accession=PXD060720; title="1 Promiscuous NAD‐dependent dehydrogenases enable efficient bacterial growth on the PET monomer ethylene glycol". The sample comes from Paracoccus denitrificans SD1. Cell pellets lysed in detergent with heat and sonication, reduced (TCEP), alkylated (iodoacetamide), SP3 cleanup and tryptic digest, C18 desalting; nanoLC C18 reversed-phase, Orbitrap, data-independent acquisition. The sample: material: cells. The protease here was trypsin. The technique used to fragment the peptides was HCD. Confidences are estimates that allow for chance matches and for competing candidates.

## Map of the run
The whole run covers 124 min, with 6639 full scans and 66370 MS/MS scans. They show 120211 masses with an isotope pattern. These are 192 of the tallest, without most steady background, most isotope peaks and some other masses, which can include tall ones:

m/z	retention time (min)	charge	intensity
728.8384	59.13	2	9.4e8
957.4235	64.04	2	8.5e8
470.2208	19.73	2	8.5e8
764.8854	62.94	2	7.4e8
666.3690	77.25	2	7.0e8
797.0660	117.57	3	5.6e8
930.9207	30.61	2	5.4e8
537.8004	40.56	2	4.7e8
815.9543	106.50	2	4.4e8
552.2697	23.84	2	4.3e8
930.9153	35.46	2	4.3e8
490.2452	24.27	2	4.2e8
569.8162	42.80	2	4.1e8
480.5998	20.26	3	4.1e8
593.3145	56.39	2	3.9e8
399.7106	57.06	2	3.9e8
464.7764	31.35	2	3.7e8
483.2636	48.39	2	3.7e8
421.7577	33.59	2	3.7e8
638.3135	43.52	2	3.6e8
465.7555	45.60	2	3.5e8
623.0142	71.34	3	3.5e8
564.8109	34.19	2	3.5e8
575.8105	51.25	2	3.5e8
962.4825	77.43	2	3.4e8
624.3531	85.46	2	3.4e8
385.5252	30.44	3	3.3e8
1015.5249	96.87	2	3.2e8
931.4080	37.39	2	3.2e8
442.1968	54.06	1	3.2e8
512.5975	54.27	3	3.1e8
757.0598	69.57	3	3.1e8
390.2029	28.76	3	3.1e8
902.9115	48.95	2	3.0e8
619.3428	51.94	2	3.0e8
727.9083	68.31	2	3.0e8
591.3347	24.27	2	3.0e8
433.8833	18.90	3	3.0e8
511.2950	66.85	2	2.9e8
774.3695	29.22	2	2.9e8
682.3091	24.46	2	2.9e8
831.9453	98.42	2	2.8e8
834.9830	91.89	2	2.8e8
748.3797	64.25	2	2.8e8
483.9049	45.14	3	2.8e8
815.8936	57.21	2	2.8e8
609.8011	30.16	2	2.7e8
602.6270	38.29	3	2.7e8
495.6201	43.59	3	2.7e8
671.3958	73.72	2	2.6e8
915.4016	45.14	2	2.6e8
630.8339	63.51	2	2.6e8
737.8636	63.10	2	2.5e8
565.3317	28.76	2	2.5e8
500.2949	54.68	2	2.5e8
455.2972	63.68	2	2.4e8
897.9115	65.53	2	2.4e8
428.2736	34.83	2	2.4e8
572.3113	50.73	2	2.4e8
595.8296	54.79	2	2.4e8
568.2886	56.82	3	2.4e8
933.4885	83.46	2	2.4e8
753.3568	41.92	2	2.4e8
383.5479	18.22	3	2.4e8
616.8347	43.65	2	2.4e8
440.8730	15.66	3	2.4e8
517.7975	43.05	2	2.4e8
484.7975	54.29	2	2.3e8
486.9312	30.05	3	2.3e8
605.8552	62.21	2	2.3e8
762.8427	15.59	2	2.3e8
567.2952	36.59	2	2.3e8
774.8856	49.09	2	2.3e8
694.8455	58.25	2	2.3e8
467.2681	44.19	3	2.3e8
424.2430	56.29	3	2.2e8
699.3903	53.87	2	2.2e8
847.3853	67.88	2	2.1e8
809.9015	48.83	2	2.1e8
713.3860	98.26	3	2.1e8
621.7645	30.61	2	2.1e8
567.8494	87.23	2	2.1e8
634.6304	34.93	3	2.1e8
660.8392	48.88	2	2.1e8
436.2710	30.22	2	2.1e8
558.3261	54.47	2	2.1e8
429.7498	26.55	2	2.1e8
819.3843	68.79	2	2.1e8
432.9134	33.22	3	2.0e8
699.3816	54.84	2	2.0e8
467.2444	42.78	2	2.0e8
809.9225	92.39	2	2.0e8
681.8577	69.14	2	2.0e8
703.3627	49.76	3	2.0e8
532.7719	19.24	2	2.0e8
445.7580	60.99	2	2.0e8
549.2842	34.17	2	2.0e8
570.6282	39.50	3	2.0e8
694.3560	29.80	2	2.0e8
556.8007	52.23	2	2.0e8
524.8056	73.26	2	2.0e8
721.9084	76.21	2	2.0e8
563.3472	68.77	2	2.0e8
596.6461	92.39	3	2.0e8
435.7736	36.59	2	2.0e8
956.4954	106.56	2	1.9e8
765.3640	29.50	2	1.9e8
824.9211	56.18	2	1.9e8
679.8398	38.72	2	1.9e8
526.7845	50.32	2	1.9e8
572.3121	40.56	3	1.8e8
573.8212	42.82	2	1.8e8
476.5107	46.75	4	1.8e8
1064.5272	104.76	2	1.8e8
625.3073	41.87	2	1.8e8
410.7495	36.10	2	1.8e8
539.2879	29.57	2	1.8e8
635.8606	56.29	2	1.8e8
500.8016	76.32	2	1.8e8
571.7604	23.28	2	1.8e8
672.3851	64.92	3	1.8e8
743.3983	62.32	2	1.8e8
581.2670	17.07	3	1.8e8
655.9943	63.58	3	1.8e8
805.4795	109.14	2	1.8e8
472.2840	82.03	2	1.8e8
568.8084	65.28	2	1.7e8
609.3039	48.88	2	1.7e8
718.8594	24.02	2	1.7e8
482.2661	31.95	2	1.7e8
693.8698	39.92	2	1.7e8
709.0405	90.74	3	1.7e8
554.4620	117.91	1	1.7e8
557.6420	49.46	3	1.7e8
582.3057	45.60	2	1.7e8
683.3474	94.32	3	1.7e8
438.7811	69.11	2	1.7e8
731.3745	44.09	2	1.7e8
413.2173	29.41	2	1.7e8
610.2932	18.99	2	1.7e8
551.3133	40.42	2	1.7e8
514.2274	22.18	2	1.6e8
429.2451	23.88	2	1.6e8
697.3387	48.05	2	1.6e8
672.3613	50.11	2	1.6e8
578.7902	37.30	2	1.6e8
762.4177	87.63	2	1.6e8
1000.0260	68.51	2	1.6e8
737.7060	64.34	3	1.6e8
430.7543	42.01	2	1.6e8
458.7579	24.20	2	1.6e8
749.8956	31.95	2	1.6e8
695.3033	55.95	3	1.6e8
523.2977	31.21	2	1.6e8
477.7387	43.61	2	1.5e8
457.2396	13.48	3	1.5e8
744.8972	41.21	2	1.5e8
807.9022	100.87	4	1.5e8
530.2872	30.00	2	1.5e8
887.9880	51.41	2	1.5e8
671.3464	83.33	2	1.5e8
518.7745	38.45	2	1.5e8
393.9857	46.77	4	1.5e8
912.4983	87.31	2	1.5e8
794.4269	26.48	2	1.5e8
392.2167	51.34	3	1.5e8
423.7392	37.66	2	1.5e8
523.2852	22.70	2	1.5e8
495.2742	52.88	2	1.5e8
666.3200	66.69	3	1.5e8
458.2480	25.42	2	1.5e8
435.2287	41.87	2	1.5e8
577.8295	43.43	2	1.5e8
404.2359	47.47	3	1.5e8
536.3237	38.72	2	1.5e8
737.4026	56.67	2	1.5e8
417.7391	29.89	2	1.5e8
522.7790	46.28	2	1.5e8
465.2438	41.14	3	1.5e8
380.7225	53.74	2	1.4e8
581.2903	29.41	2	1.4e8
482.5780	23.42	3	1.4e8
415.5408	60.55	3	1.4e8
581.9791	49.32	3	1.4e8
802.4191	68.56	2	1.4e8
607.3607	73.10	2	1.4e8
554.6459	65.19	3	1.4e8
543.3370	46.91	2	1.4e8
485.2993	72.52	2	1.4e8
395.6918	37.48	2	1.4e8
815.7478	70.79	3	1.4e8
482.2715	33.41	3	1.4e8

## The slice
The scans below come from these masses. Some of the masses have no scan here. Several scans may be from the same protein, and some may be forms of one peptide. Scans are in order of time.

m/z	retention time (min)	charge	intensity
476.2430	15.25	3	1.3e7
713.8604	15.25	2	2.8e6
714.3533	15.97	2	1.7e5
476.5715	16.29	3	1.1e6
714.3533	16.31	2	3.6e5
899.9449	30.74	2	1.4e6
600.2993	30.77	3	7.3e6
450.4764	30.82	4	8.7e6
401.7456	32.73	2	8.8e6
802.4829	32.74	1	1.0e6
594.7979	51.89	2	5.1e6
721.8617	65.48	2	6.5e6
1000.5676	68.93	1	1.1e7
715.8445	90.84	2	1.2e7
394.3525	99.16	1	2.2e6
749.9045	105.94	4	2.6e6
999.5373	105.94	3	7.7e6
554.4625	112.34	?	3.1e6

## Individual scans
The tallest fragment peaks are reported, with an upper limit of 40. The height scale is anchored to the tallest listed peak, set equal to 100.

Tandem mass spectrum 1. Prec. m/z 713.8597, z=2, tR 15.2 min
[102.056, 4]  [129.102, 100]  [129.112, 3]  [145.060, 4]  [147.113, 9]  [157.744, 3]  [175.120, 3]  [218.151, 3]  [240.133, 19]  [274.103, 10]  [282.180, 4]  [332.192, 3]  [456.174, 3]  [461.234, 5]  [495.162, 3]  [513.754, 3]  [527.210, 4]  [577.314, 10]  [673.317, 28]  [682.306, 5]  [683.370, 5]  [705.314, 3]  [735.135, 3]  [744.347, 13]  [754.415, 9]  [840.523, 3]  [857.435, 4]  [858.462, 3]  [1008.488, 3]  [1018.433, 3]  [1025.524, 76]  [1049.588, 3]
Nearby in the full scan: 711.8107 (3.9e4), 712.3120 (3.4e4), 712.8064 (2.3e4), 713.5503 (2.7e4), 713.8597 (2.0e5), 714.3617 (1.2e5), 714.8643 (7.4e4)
Explained peaks: y1 at 147.113 | y2 at 218.151 | y3 at 332.192 | y4 at 461.234 | y6 at 673.317 | y7 at 744.347 | y8 at 857.435 | y10 at 1025.524 | y11^2 at 577.314 | b2 at 145.060 | b3 at 274.103 | b7 at 683.370 | b8 at 754.415 | y1-18 at 129.102 | y10-17 at 1008.488 | internal PAL at 282.180 | internal PDEN at 456.174 | internal PDENA at 527.210 | immonium E at 102.056
Proposed peptide: SGEKPALAPDENAK 99%
From: Aconitase (Pden_4567, A1BAT6)

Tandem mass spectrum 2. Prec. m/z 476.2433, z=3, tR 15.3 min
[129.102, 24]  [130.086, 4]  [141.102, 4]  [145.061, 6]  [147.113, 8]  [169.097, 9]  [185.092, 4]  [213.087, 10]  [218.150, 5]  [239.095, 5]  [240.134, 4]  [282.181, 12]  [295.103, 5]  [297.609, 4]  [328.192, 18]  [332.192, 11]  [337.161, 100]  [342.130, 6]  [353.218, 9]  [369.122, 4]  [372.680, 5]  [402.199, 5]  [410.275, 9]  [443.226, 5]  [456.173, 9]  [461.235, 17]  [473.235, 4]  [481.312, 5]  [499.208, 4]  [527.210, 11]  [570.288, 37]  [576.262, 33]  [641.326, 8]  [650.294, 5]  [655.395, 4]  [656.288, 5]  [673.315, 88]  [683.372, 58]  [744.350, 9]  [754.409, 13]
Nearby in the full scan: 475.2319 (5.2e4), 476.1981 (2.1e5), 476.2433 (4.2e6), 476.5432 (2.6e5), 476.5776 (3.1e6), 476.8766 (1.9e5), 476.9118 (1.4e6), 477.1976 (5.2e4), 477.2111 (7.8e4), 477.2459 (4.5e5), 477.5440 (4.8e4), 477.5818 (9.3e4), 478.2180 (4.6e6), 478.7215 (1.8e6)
The same neutral mass as scan 1, at another charge and at about the same time. Shared peaks include that scan's b7, b8, y1, y2, y3, y4, y6 and y7.
Explained peaks: y1 at 147.113 | y2 at 218.150 | y3 at 332.192 | y4 at 461.235 | y5 at 576.262 | y6 at 673.315 | y6^2 at 337.161 | y7 at 744.350 | y7^2 at 372.680 | b2 at 145.061 | b4 at 402.199 | b6 at 570.288 | b7 at 683.372 | b8 at 754.409 | y1-18 at 129.102 | y1-17 at 130.086 | y4-18 at 443.226 | y6-17 at 656.288 | internal PA-28 at 141.102 | internal PA at 169.097 | internal PD-28 at 185.092 | internal PD at 213.087 | internal PAL at 282.181 | internal PDE at 342.130 | internal PALA at 353.218 | internal KPAL at 410.275 | internal PDEN at 456.173 | internal PDENA at 527.210
Proposed peptide: SGEKPALAPDENAK 99%
From: Aconitase (Pden_4567, A1BAT6)

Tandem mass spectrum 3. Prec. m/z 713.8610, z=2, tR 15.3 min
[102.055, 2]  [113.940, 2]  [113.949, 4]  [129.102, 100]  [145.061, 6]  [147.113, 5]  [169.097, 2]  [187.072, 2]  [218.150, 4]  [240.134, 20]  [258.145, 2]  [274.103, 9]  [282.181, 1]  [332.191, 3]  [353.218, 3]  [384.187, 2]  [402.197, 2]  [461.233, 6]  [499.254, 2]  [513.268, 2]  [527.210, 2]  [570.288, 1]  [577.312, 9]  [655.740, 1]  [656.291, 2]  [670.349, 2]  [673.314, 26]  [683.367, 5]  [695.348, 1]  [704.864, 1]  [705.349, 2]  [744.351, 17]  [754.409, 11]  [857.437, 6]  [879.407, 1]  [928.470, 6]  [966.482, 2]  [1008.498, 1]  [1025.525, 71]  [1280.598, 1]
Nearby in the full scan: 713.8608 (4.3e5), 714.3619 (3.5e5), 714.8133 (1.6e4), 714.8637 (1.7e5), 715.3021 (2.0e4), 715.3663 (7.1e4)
Same neutral mass as scan 2, in a different charge state and at about the same time. The peaks in common include scan 2's b7, b8, y1, y2, y3, y4, y6 and y7.
Explained peaks: y1 at 147.113 | y2 at 218.150 | y3 at 332.191 | y4 at 461.233 | y6 at 673.314 | y7 at 744.351 | y8 at 857.437 | y9 at 928.470 | y10 at 1025.525 | y10^2 at 513.268 | y11^2 at 577.312 | y13^2 at 670.349 | b2 at 145.061 | b3 at 274.103 | b4 at 402.197 | b5 at 499.254 | b6 at 570.288 | b7 at 683.367 | b8 at 754.409 | b10 at 966.482 | b13 at 1280.598 | y1-18 at 129.102 | y6-17 at 656.291 | y10-17 at 1008.498 | b4-18 at 384.187 | precursor-18^2 at 704.864 | precursor-17^2 at 705.349 | internal PA at 169.097 | internal GE at 187.072 | internal EK-18 at 240.134 | internal EK at 258.145 | internal PAL at 282.181 | internal PALA at 353.218 | internal PDENA at 527.210 | immonium E at 102.055
Proposed peptide: SGEKPALAPDENAK 99%
From: Aconitase (Pden_4567, A1BAT6)

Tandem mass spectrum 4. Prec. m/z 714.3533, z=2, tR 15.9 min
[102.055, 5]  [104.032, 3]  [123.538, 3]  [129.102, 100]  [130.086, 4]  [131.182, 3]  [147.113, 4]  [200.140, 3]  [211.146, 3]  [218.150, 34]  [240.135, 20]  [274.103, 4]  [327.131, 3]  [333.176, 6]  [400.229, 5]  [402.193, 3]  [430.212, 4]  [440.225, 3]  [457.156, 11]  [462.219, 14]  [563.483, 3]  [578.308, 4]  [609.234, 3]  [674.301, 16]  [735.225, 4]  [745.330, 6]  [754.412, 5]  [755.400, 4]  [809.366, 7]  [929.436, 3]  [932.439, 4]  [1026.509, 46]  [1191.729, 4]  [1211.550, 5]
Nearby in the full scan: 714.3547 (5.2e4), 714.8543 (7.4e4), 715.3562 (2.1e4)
Compared with scan 2, the neutral mass is about 0.98 Da heavier. The peaks in common include scan 2's b4, b8, y1 and y2. Moved by the same mass: that scan's y3 to 333.176, y4 to 462.219, y6 to 674.301, y7 to 745.330.
Explained peaks: y1 at 147.113 | y2 at 218.150 | y3 at 333.176 | y4 at 462.219 | y6 at 674.301 | y7 at 745.330 | y10 at 1026.509 | b3 at 274.103 | b4 at 402.193 | b8 at 754.412 | y1-18 at 129.102 | y1-17 at 130.086 | y2-18 at 200.140 | internal PDEN[+0.9840] at 457.156 | immonium E at 102.055
Proposed peptide: SGEKPALAPDEN[+0.9840]AK 99%
From: Aconitase (Pden_4567, A1BAT6)

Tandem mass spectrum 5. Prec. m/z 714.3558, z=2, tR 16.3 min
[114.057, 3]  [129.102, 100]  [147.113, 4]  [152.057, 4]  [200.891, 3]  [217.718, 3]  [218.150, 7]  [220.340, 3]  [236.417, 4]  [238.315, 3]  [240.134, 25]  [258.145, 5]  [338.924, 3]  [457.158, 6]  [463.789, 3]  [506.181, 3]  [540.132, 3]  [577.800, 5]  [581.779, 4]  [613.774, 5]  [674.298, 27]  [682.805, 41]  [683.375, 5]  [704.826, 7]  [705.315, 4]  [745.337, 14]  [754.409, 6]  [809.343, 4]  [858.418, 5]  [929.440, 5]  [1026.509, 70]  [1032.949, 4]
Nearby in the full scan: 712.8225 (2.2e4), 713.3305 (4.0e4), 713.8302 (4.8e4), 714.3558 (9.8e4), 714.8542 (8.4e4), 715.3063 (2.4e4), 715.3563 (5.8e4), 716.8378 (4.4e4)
The same precursor as scan 4 and at about the same time. Shared peaks include scan 4's b8, y1, y2, y6, y7 and y10.
Explained peaks: y1 at 147.113 | y2 at 218.150 | y6 at 674.298 | y7 at 745.337 | y8 at 858.418 | y10 at 1026.509 | y11^2 at 577.800 | b7 at 683.375 | b8 at 754.409 | y1-18 at 129.102 | internal PDEN[+0.9840] at 457.158
Proposed peptide: SGEKPALAPDEN[+0.9840]AK 90%
From: Aconitase (Pden_4567, A1BAT6)

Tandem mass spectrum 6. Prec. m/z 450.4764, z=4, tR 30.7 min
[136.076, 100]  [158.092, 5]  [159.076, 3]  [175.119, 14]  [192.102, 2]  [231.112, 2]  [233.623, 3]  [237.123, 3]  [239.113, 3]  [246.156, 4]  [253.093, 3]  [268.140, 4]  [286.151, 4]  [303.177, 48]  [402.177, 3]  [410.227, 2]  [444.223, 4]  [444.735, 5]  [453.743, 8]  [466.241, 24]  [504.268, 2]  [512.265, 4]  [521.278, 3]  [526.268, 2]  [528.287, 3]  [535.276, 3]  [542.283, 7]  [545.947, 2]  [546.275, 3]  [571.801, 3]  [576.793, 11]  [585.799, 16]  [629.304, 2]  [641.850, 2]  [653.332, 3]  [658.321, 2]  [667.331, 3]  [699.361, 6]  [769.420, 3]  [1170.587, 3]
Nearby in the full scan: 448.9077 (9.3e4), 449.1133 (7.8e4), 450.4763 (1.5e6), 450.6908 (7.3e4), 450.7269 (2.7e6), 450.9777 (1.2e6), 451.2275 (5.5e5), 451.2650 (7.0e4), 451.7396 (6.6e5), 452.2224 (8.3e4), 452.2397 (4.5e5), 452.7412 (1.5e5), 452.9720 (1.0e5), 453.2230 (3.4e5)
Explained peaks: y1 at 175.119 | y2 at 246.156 | y3 at 303.177 | y4 at 466.241 | y4^2 at 233.623 | y5 at 629.304 | y11^2 at 641.850 | y12^2 at 699.361 | y13^3 at 512.265 | y14^3 at 545.947 | b3 at 402.177 | b7^2 at 444.223 | b9^2 at 542.283 | b10 at 1170.587 | b10^2 at 585.799 | b11^2 at 667.331 | y1-17 at 158.092 | y3-17 at 286.151 | y9-17^2 at 526.268 | b10-18^2 at 576.793 | b11-18^2 at 658.321 | a2 at 237.123 | internal TH at 239.113 | internal HD at 253.093 | immonium Y at 136.076
Proposed peptide: YTHDTIRPVSYYGAR 99%
From: Aconitase (Pden_4567, A1BAT6)

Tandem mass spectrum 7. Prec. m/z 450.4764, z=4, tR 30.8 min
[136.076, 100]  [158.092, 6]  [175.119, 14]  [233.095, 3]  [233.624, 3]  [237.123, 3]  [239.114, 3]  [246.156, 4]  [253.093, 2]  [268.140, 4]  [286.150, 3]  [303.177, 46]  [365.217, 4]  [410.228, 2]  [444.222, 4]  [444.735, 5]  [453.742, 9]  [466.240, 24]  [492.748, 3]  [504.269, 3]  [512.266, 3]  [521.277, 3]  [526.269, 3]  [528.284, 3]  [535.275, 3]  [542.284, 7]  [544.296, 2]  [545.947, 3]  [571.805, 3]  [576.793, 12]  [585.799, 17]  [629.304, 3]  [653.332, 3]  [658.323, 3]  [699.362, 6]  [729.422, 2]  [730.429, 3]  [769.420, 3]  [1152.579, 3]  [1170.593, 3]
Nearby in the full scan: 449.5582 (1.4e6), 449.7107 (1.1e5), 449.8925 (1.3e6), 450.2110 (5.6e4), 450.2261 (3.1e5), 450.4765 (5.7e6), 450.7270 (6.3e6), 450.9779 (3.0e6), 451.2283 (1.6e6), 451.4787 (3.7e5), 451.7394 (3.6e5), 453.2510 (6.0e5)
Same precursor as scan 6 and at about the same time. The peaks in common include scan 6's y2, y3, y4, y4^2, y5, y12^2, y13^3 and y14^3.
Explained peaks: y1 at 175.119 | y2 at 246.156 | y3 at 303.177 | y4 at 466.240 | y4^2 at 233.624 | y5 at 629.304 | y12^2 at 699.362 | y13^3 at 512.266 | y14^3 at 545.947 | b7^2 at 444.222 | b8^2 at 492.748 | b9^2 at 542.284 | b10 at 1170.593 | b10^2 at 585.799 | y1-17 at 158.092 | y3-17 at 286.150 | y9-17^2 at 526.269 | b10-18 at 1152.579 | b10-18^2 at 576.793 | b11-18^2 at 658.323 | a2 at 237.123 | internal TH at 239.114 | internal HD at 253.093 | immonium Y at 136.076
Proposed peptide: YTHDTIRPVSYYGAR 99%
From: Aconitase (Pden_4567, A1BAT6)

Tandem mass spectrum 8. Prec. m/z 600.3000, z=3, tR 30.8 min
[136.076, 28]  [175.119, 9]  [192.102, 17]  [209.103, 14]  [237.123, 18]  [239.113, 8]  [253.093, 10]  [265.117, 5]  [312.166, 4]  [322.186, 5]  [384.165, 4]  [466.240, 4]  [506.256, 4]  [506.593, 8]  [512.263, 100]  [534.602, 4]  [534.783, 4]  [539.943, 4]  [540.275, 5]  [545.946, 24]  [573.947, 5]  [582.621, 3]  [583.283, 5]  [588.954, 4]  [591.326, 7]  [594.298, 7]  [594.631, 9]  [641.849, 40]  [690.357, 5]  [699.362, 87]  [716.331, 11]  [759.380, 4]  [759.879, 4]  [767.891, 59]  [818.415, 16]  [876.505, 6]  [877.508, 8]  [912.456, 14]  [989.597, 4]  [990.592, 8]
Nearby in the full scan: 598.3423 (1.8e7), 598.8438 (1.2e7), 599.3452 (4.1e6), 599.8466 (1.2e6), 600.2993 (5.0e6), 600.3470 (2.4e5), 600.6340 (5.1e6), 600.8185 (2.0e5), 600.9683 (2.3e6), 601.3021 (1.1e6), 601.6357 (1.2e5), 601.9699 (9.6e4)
Same neutral mass as scan 6, at another charge and at about the same time. Shared peaks include scan 6's y1, y4, y11^2, y12^2, y13^3 and y14^3.
Explained peaks: y1 at 175.119 | y4 at 466.240 | y6 at 716.331 | y8 at 912.456 | y9^2 at 534.783 | y10^2 at 591.326 | y11^2 at 641.849 | y12^2 at 699.362 | y13^2 at 767.891 | y13^3 at 512.263 | y14^2 at 818.415 | y14^3 at 545.946 | b2 at 265.117 | y12-18^2 at 690.357 | y13-17^2 at 759.380 | b3-18 at 384.165 | a2 at 237.123 | precursor-18^3 at 594.298 | internal TH at 239.113 | internal HD at 253.093 | immonium Y at 136.076 | precursor-18^3 M+1 at 594.631 | y13-17^2 M+1 at 759.879
Proposed peptide: YTHDTIRPVSYYGAR 99%
From: Aconitase (Pden_4567, A1BAT6)

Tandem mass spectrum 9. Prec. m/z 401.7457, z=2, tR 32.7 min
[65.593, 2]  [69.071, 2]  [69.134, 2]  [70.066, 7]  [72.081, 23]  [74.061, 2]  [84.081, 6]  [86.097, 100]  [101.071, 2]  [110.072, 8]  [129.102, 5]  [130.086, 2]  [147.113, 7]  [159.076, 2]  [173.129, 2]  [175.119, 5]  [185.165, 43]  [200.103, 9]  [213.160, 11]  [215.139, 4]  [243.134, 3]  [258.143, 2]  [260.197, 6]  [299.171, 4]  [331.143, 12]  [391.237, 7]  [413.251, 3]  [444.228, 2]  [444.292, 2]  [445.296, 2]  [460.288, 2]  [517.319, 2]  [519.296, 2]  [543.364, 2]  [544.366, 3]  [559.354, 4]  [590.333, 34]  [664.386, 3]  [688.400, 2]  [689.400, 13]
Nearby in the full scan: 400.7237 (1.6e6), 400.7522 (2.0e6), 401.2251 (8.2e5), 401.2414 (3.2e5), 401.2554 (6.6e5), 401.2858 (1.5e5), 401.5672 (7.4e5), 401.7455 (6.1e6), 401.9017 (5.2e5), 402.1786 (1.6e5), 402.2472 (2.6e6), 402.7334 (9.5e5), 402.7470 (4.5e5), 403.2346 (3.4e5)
Explained peaks: y1 at 147.113 | y2 at 260.197 | y3 at 391.237 | y4 at 519.296 | y5 at 590.333 | y6 at 689.400 | b2 at 213.160 | y1-18 at 129.102 | y1-17 at 130.086 | a2 at 185.165 | internal AQ at 200.103 | internal VAQ at 299.171 | internal AQM at 331.143 | internal AQML at 444.228 | immonium V at 72.081 | immonium K-17 at 84.081 | immonium L/I at 86.097 | immonium Q at 101.071
Proposed peptide: IVAQMLK 99%
From: Aconitase (Pden_4567, A1BAT6)

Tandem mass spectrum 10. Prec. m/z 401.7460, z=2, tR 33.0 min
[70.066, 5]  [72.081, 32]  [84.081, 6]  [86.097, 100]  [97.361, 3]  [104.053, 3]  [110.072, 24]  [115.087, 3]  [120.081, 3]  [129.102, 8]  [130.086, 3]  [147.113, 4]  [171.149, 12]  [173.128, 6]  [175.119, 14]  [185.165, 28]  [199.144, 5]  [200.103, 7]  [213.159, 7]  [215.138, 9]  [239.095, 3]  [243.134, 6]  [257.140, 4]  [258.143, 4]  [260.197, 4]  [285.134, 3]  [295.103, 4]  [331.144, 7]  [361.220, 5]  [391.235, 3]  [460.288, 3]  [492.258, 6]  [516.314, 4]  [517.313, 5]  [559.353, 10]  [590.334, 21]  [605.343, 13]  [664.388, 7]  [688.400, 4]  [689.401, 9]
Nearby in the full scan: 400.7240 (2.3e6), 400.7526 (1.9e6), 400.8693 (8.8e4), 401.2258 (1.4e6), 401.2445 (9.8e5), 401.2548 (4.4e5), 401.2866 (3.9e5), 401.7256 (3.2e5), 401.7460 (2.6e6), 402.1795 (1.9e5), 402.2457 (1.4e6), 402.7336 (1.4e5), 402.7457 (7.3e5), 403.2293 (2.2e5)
The same precursor as scan 9 and at about the same time. Shared peaks include scan 9's b2, y1, y2, y3, y5 and y6.
Explained peaks: y1 at 147.113 | y2 at 260.197 | y3 at 391.235 | y5 at 590.334 | y6 at 689.401 | b2 at 213.159 | y1-18 at 129.102 | y1-17 at 130.086 | a2 at 185.165 | internal AQ at 200.103 | internal AQM at 331.144 | immonium V at 72.081 | immonium K-17 at 84.081 | immonium L/I at 86.097 | immonium M at 104.053
Proposed peptide: IVAQMLK 99%
From: Aconitase (Pden_4567, A1BAT6)

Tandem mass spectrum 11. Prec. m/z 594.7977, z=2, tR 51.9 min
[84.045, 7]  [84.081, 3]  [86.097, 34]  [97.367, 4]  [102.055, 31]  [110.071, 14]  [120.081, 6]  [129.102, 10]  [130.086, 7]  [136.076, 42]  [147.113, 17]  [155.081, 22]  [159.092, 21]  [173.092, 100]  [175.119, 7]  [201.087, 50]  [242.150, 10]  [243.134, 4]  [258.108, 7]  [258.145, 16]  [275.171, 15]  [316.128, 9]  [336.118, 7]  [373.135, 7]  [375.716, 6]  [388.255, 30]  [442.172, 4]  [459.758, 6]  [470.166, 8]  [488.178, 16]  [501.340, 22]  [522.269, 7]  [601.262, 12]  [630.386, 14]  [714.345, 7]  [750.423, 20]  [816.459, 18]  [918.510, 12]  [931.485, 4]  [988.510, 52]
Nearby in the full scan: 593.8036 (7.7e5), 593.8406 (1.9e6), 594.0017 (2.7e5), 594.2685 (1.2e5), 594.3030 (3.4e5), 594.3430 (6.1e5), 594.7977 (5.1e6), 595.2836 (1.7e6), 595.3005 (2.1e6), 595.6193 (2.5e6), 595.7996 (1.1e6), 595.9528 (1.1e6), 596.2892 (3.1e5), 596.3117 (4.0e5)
Explained peaks: y1 at 147.113 | y2 at 275.171 | y3 at 388.255 | y4 at 501.340 | y5 at 630.386 | y6 at 816.459 | y7 at 931.485 | y8 at 988.510 | b2 at 201.087 | b3 at 258.108 | b4 at 373.135 | y1-18 at 129.102 | y1-17 at 130.086 | y2-17 at 258.145 | a2 at 173.092 | internal LQ at 242.150 | internal EI at 243.134 | internal WE at 316.128 | internal EGDW at 488.178 | immonium E-18 at 84.045 | immonium K-17 at 84.081 | immonium L/I at 86.097 | immonium E at 102.055 | immonium W at 159.092
Proposed peptide: AEGDWEILQK 99%
From: Aconitase (Pden_4567, A1BAT6)

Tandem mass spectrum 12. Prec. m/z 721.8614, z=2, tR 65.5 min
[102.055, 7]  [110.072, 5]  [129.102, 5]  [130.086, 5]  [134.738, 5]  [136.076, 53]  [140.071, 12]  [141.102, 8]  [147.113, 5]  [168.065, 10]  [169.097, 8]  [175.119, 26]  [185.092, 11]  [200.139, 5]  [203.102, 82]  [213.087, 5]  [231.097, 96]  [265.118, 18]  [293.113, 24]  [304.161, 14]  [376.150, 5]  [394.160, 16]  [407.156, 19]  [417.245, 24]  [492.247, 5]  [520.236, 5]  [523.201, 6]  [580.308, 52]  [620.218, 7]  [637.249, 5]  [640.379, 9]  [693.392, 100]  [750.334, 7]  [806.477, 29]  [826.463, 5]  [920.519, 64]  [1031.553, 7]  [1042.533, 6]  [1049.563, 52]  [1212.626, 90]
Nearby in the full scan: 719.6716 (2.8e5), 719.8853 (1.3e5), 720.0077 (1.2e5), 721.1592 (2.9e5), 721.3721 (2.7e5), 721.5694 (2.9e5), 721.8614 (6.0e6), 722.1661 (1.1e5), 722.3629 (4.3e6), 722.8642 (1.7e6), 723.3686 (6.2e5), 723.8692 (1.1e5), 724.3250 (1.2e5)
Explained peaks: y1 at 175.119 | y2 at 304.161 | y3 at 417.245 | y4 at 580.308 | y5 at 693.392 | y6 at 806.477 | y7 at 920.519 | y8 at 1049.563 | y9 at 1212.626 | b2 at 231.097 | b3 at 394.160 | b4 at 523.201 | b5 at 637.249 | b6 at 750.334 | y8-18 at 1031.553 | b2-18 at 213.087 | b3-18 at 376.150 | b5-17 at 620.218 | a2 at 203.102 | internal EY-28 at 265.118 | internal EY at 293.113 | internal YEN at 407.156 | internal YENI at 520.236 | immonium E at 102.055 | immonium Y at 136.076
Proposed peptide: TEYENILYLER 99%
From: Aconitase (Pden_4567, A1BAT6)

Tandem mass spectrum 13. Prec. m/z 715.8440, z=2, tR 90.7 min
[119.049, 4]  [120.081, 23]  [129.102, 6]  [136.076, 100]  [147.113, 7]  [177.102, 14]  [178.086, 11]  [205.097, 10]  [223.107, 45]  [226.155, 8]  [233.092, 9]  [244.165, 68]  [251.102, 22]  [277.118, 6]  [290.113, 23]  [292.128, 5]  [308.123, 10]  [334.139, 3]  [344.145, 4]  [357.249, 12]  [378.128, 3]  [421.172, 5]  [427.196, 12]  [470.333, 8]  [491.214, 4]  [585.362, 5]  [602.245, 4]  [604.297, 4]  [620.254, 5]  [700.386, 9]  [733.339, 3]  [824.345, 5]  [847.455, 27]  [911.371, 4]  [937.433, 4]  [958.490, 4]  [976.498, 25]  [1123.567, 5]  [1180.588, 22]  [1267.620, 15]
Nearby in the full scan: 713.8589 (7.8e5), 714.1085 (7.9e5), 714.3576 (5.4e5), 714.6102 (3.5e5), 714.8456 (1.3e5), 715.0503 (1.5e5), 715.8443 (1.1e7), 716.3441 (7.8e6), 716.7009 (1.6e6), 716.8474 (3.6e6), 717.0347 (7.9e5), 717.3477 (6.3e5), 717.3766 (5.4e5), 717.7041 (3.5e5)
Explained peaks: y1 at 147.113 | y2 at 244.165 | y3 at 357.249 | y4 at 470.333 | y5 at 585.362 | y6 at 700.386 | y7 at 847.455 | y8 at 976.498 | y9 at 1123.567 | y10 at 1180.588 | y11 at 1267.620 | b2 at 251.102 | b3 at 308.123 | y1-18 at 129.102 | y2-18 at 226.155 | y8-18 at 958.490 | b2-18 at 233.092 | b3-18 at 290.113 | a2 at 223.107 | internal GF-28 at 177.102 | internal GF at 205.097 | internal FE at 277.118 | internal SGF at 292.128 | internal GFE at 334.139 | internal DDL at 344.145 | internal FDD at 378.128 | internal SGFE at 421.172 | internal FDDL at 491.214 | immonium F at 120.081 | immonium Y at 136.076
Proposed peptide: YSGFEFDDLLPK 99%
From: Aconitase (Pden_4567, A1BAT6)

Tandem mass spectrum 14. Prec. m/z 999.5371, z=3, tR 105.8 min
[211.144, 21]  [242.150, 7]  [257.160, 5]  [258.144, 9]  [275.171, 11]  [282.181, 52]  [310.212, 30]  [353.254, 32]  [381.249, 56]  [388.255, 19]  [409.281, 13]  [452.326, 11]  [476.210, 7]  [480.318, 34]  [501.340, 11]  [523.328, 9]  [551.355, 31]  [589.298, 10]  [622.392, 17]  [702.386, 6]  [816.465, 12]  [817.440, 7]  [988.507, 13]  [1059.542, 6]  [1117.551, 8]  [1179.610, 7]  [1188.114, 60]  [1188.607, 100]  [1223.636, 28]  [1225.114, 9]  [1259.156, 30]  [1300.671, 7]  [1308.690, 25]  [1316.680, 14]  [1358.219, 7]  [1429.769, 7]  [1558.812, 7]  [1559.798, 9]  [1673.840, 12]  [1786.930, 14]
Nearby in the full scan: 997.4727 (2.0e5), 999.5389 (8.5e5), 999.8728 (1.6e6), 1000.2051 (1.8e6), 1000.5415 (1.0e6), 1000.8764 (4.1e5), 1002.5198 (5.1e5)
Against scan 11, the neutral mass is about 1808.01 Da heavier. Recurring here: that scan's y2, y3, y4, y6 and y8.
Explained peaks: y2 at 275.171 | y3 at 388.255 | y4 at 501.340 | y6 at 816.465 | y8 at 988.507 | y9 at 1117.551 | y10 at 1188.607 | y11 at 1316.680 | y12 at 1429.769 | y13 at 1558.812 | y14 at 1673.840 | y15 at 1786.930 | y20^2 at 1188.114 | y21^2 at 1223.636 | y22^2 at 1259.156 | y23^2 at 1308.690 | y24^2 at 1358.219 | b3 at 282.181 | b4 at 381.249 | b5 at 480.318 | b6 at 551.355 | b7 at 622.392 | y2-18 at 257.160 | y2-17 at 258.144 | y20-17^2 at 1179.610 | a4 at 353.254 | a5 at 452.326 | internal PL at 211.144 | internal LQ at 242.150 | internal PLV at 310.212 | internal PLVV at 409.281 | internal PTYNI at 589.298 | internal PTYNII at 702.386
Proposed peptide: APLVVAAPTYNIIDELKAEGDWEILQK 99%
From: Aconitase (Pden_4567, A1BAT6)

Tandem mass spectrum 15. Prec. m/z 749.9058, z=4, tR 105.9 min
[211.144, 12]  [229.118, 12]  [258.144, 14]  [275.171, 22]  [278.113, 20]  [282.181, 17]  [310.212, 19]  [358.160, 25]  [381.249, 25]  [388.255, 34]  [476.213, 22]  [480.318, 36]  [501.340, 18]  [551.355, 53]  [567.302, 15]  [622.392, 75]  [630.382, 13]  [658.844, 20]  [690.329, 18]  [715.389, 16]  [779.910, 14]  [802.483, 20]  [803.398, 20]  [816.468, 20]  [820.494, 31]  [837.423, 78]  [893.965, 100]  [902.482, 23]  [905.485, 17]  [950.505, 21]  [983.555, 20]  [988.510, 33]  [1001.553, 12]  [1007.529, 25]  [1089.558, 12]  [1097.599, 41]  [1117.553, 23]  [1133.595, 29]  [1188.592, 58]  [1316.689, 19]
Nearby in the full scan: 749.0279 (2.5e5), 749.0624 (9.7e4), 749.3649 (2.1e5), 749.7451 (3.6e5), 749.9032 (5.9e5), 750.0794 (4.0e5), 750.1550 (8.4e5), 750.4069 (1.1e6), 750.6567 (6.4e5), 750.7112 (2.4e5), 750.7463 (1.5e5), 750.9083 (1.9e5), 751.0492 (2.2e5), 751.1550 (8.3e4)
Same neutral mass as scan 14, at another charge and at about the same time. The peaks in common include that scan's y2, y3, y4, y6, y8, y9, y10 and y11.
Explained peaks: y2 at 275.171 | y3 at 388.255 | y4 at 501.340 | y5 at 630.382 | y6 at 816.468 | y8 at 988.510 | y9 at 1117.553 | y10 at 1188.592 | y11 at 1316.689 | y11^2 at 658.844 | y12^2 at 715.389 | y13^2 at 779.910 | y14^2 at 837.423 | y15^2 at 893.965 | y16^2 at 950.505 | y17^2 at 1007.529 | b3 at 282.181 | b4 at 381.249 | b5 at 480.318 | b6 at 551.355 | b7 at 622.392 | b9 at 820.494 | b10 at 983.555 | b11 at 1097.599 | y2-17 at 258.144 | b9-18 at 802.483 | internal PL at 211.144 | internal ID at 229.118 | internal YN at 278.113 | internal PLV at 310.212 | internal IDE at 358.160 | internal PTYN at 476.213
Proposed peptide: APLVVAAPTYNIIDELKAEGDWEILQK 95%
From: Aconitase (Pden_4567, A1BAT6)
Further peaks fit a co-eluting peptide: DVAQLHAAVVEIVVLEDAEVK, charge 3, m/z 749.75; its peaks: y6 at 690.329 | y8 at 902.482 | b9 at 905.485 | y9 at 1001.553 | b11 at 1133.595

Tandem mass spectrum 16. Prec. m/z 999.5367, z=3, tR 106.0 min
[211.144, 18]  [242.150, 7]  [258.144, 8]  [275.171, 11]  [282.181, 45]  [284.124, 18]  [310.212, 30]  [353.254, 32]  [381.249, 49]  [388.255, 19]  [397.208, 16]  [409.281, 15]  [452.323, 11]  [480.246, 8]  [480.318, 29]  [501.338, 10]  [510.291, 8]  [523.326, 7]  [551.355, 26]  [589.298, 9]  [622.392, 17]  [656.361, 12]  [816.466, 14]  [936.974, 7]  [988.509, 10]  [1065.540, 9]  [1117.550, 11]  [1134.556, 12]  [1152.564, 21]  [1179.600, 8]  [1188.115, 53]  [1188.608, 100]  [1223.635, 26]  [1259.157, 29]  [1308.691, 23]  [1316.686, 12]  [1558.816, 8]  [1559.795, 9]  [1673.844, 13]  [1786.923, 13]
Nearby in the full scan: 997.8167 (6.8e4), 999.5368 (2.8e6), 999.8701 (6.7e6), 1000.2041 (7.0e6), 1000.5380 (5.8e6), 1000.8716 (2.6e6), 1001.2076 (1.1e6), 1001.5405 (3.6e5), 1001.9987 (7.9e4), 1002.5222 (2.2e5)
The same precursor as scan 14 and at about the same time. Shared peaks include that scan's y11, y13, y14, y15, y20^2, y21^2, y22^2 and y23^2.
Explained peaks: y2 at 275.171 | y3 at 388.255 | y4 at 501.338 | y6 at 816.466 | y8 at 988.509 | y9 at 1117.550 | y10 at 1188.608 | y11 at 1316.686 | y13 at 1558.816 | y14 at 1673.844 | y15 at 1786.923 | y20^2 at 1188.115 | y21^2 at 1223.635 | y22^2 at 1259.157 | y23^2 at 1308.691 | b3 at 282.181 | b4 at 381.249 | b5 at 480.318 | b6 at 551.355 | b7 at 622.392 | y2-17 at 258.144 | y20-17^2 at 1179.600 | a4 at 353.254 | a5 at 452.323 | internal PL at 211.144 | internal LQ at 242.150 | internal PLV at 310.212 | internal PLVV at 409.281 | internal PTYNI at 589.298
Proposed peptide: APLVVAAPTYNIIDELKAEGDWEILQK 99%
From: Aconitase (Pden_4567, A1BAT6)

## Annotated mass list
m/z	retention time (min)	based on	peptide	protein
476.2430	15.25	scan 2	SGEKPALAPDENAK	Aconitase (A1BAT6)
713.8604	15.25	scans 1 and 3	SGEKPALAPDENAK	Aconitase (A1BAT6)
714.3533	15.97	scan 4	SGEKPALAPDEN[+0.9840]AK	Aconitase (A1BAT6)
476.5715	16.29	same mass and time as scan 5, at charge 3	SGEKPALAPDEN[+0.9840]AK	Aconitase (A1BAT6)
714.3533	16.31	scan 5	SGEKPALAPDEN[+0.9840]AK	Aconitase (A1BAT6)
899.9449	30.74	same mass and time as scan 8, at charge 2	YTHDTIRPVSYYGAR	Aconitase (A1BAT6)
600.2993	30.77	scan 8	YTHDTIRPVSYYGAR	Aconitase (A1BAT6)
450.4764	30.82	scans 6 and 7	YTHDTIRPVSYYGAR	Aconitase (A1BAT6)
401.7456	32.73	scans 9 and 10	IVAQMLK	Aconitase (A1BAT6)
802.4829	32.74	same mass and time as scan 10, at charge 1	IVAQMLK	Aconitase (A1BAT6)
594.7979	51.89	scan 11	AEGDWEILQK	Aconitase (A1BAT6)
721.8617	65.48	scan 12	TEYENILYLER	Aconitase (A1BAT6)
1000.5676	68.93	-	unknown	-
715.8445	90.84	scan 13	YSGFEFDDLLPK	Aconitase (A1BAT6)
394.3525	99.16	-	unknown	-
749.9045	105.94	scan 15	APLVVAAPTYNIIDELKAEGDWEILQK	Aconitase (A1BAT6)
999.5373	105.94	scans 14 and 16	APLVVAAPTYNIIDELKAEGDWEILQK	Aconitase (A1BAT6)
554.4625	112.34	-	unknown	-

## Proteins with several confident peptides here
- Scans 1, 2, 3, 4, 5, 6, 7, 8, 9, 10, 11, 12, 13, 14, 15 and 16: 7 peptides of Aconitase (Pden_4567, A1BAT6). These scans cover residues 688-701, 732-746, 766-772, 785-823 and 828-838 of its 930 residues.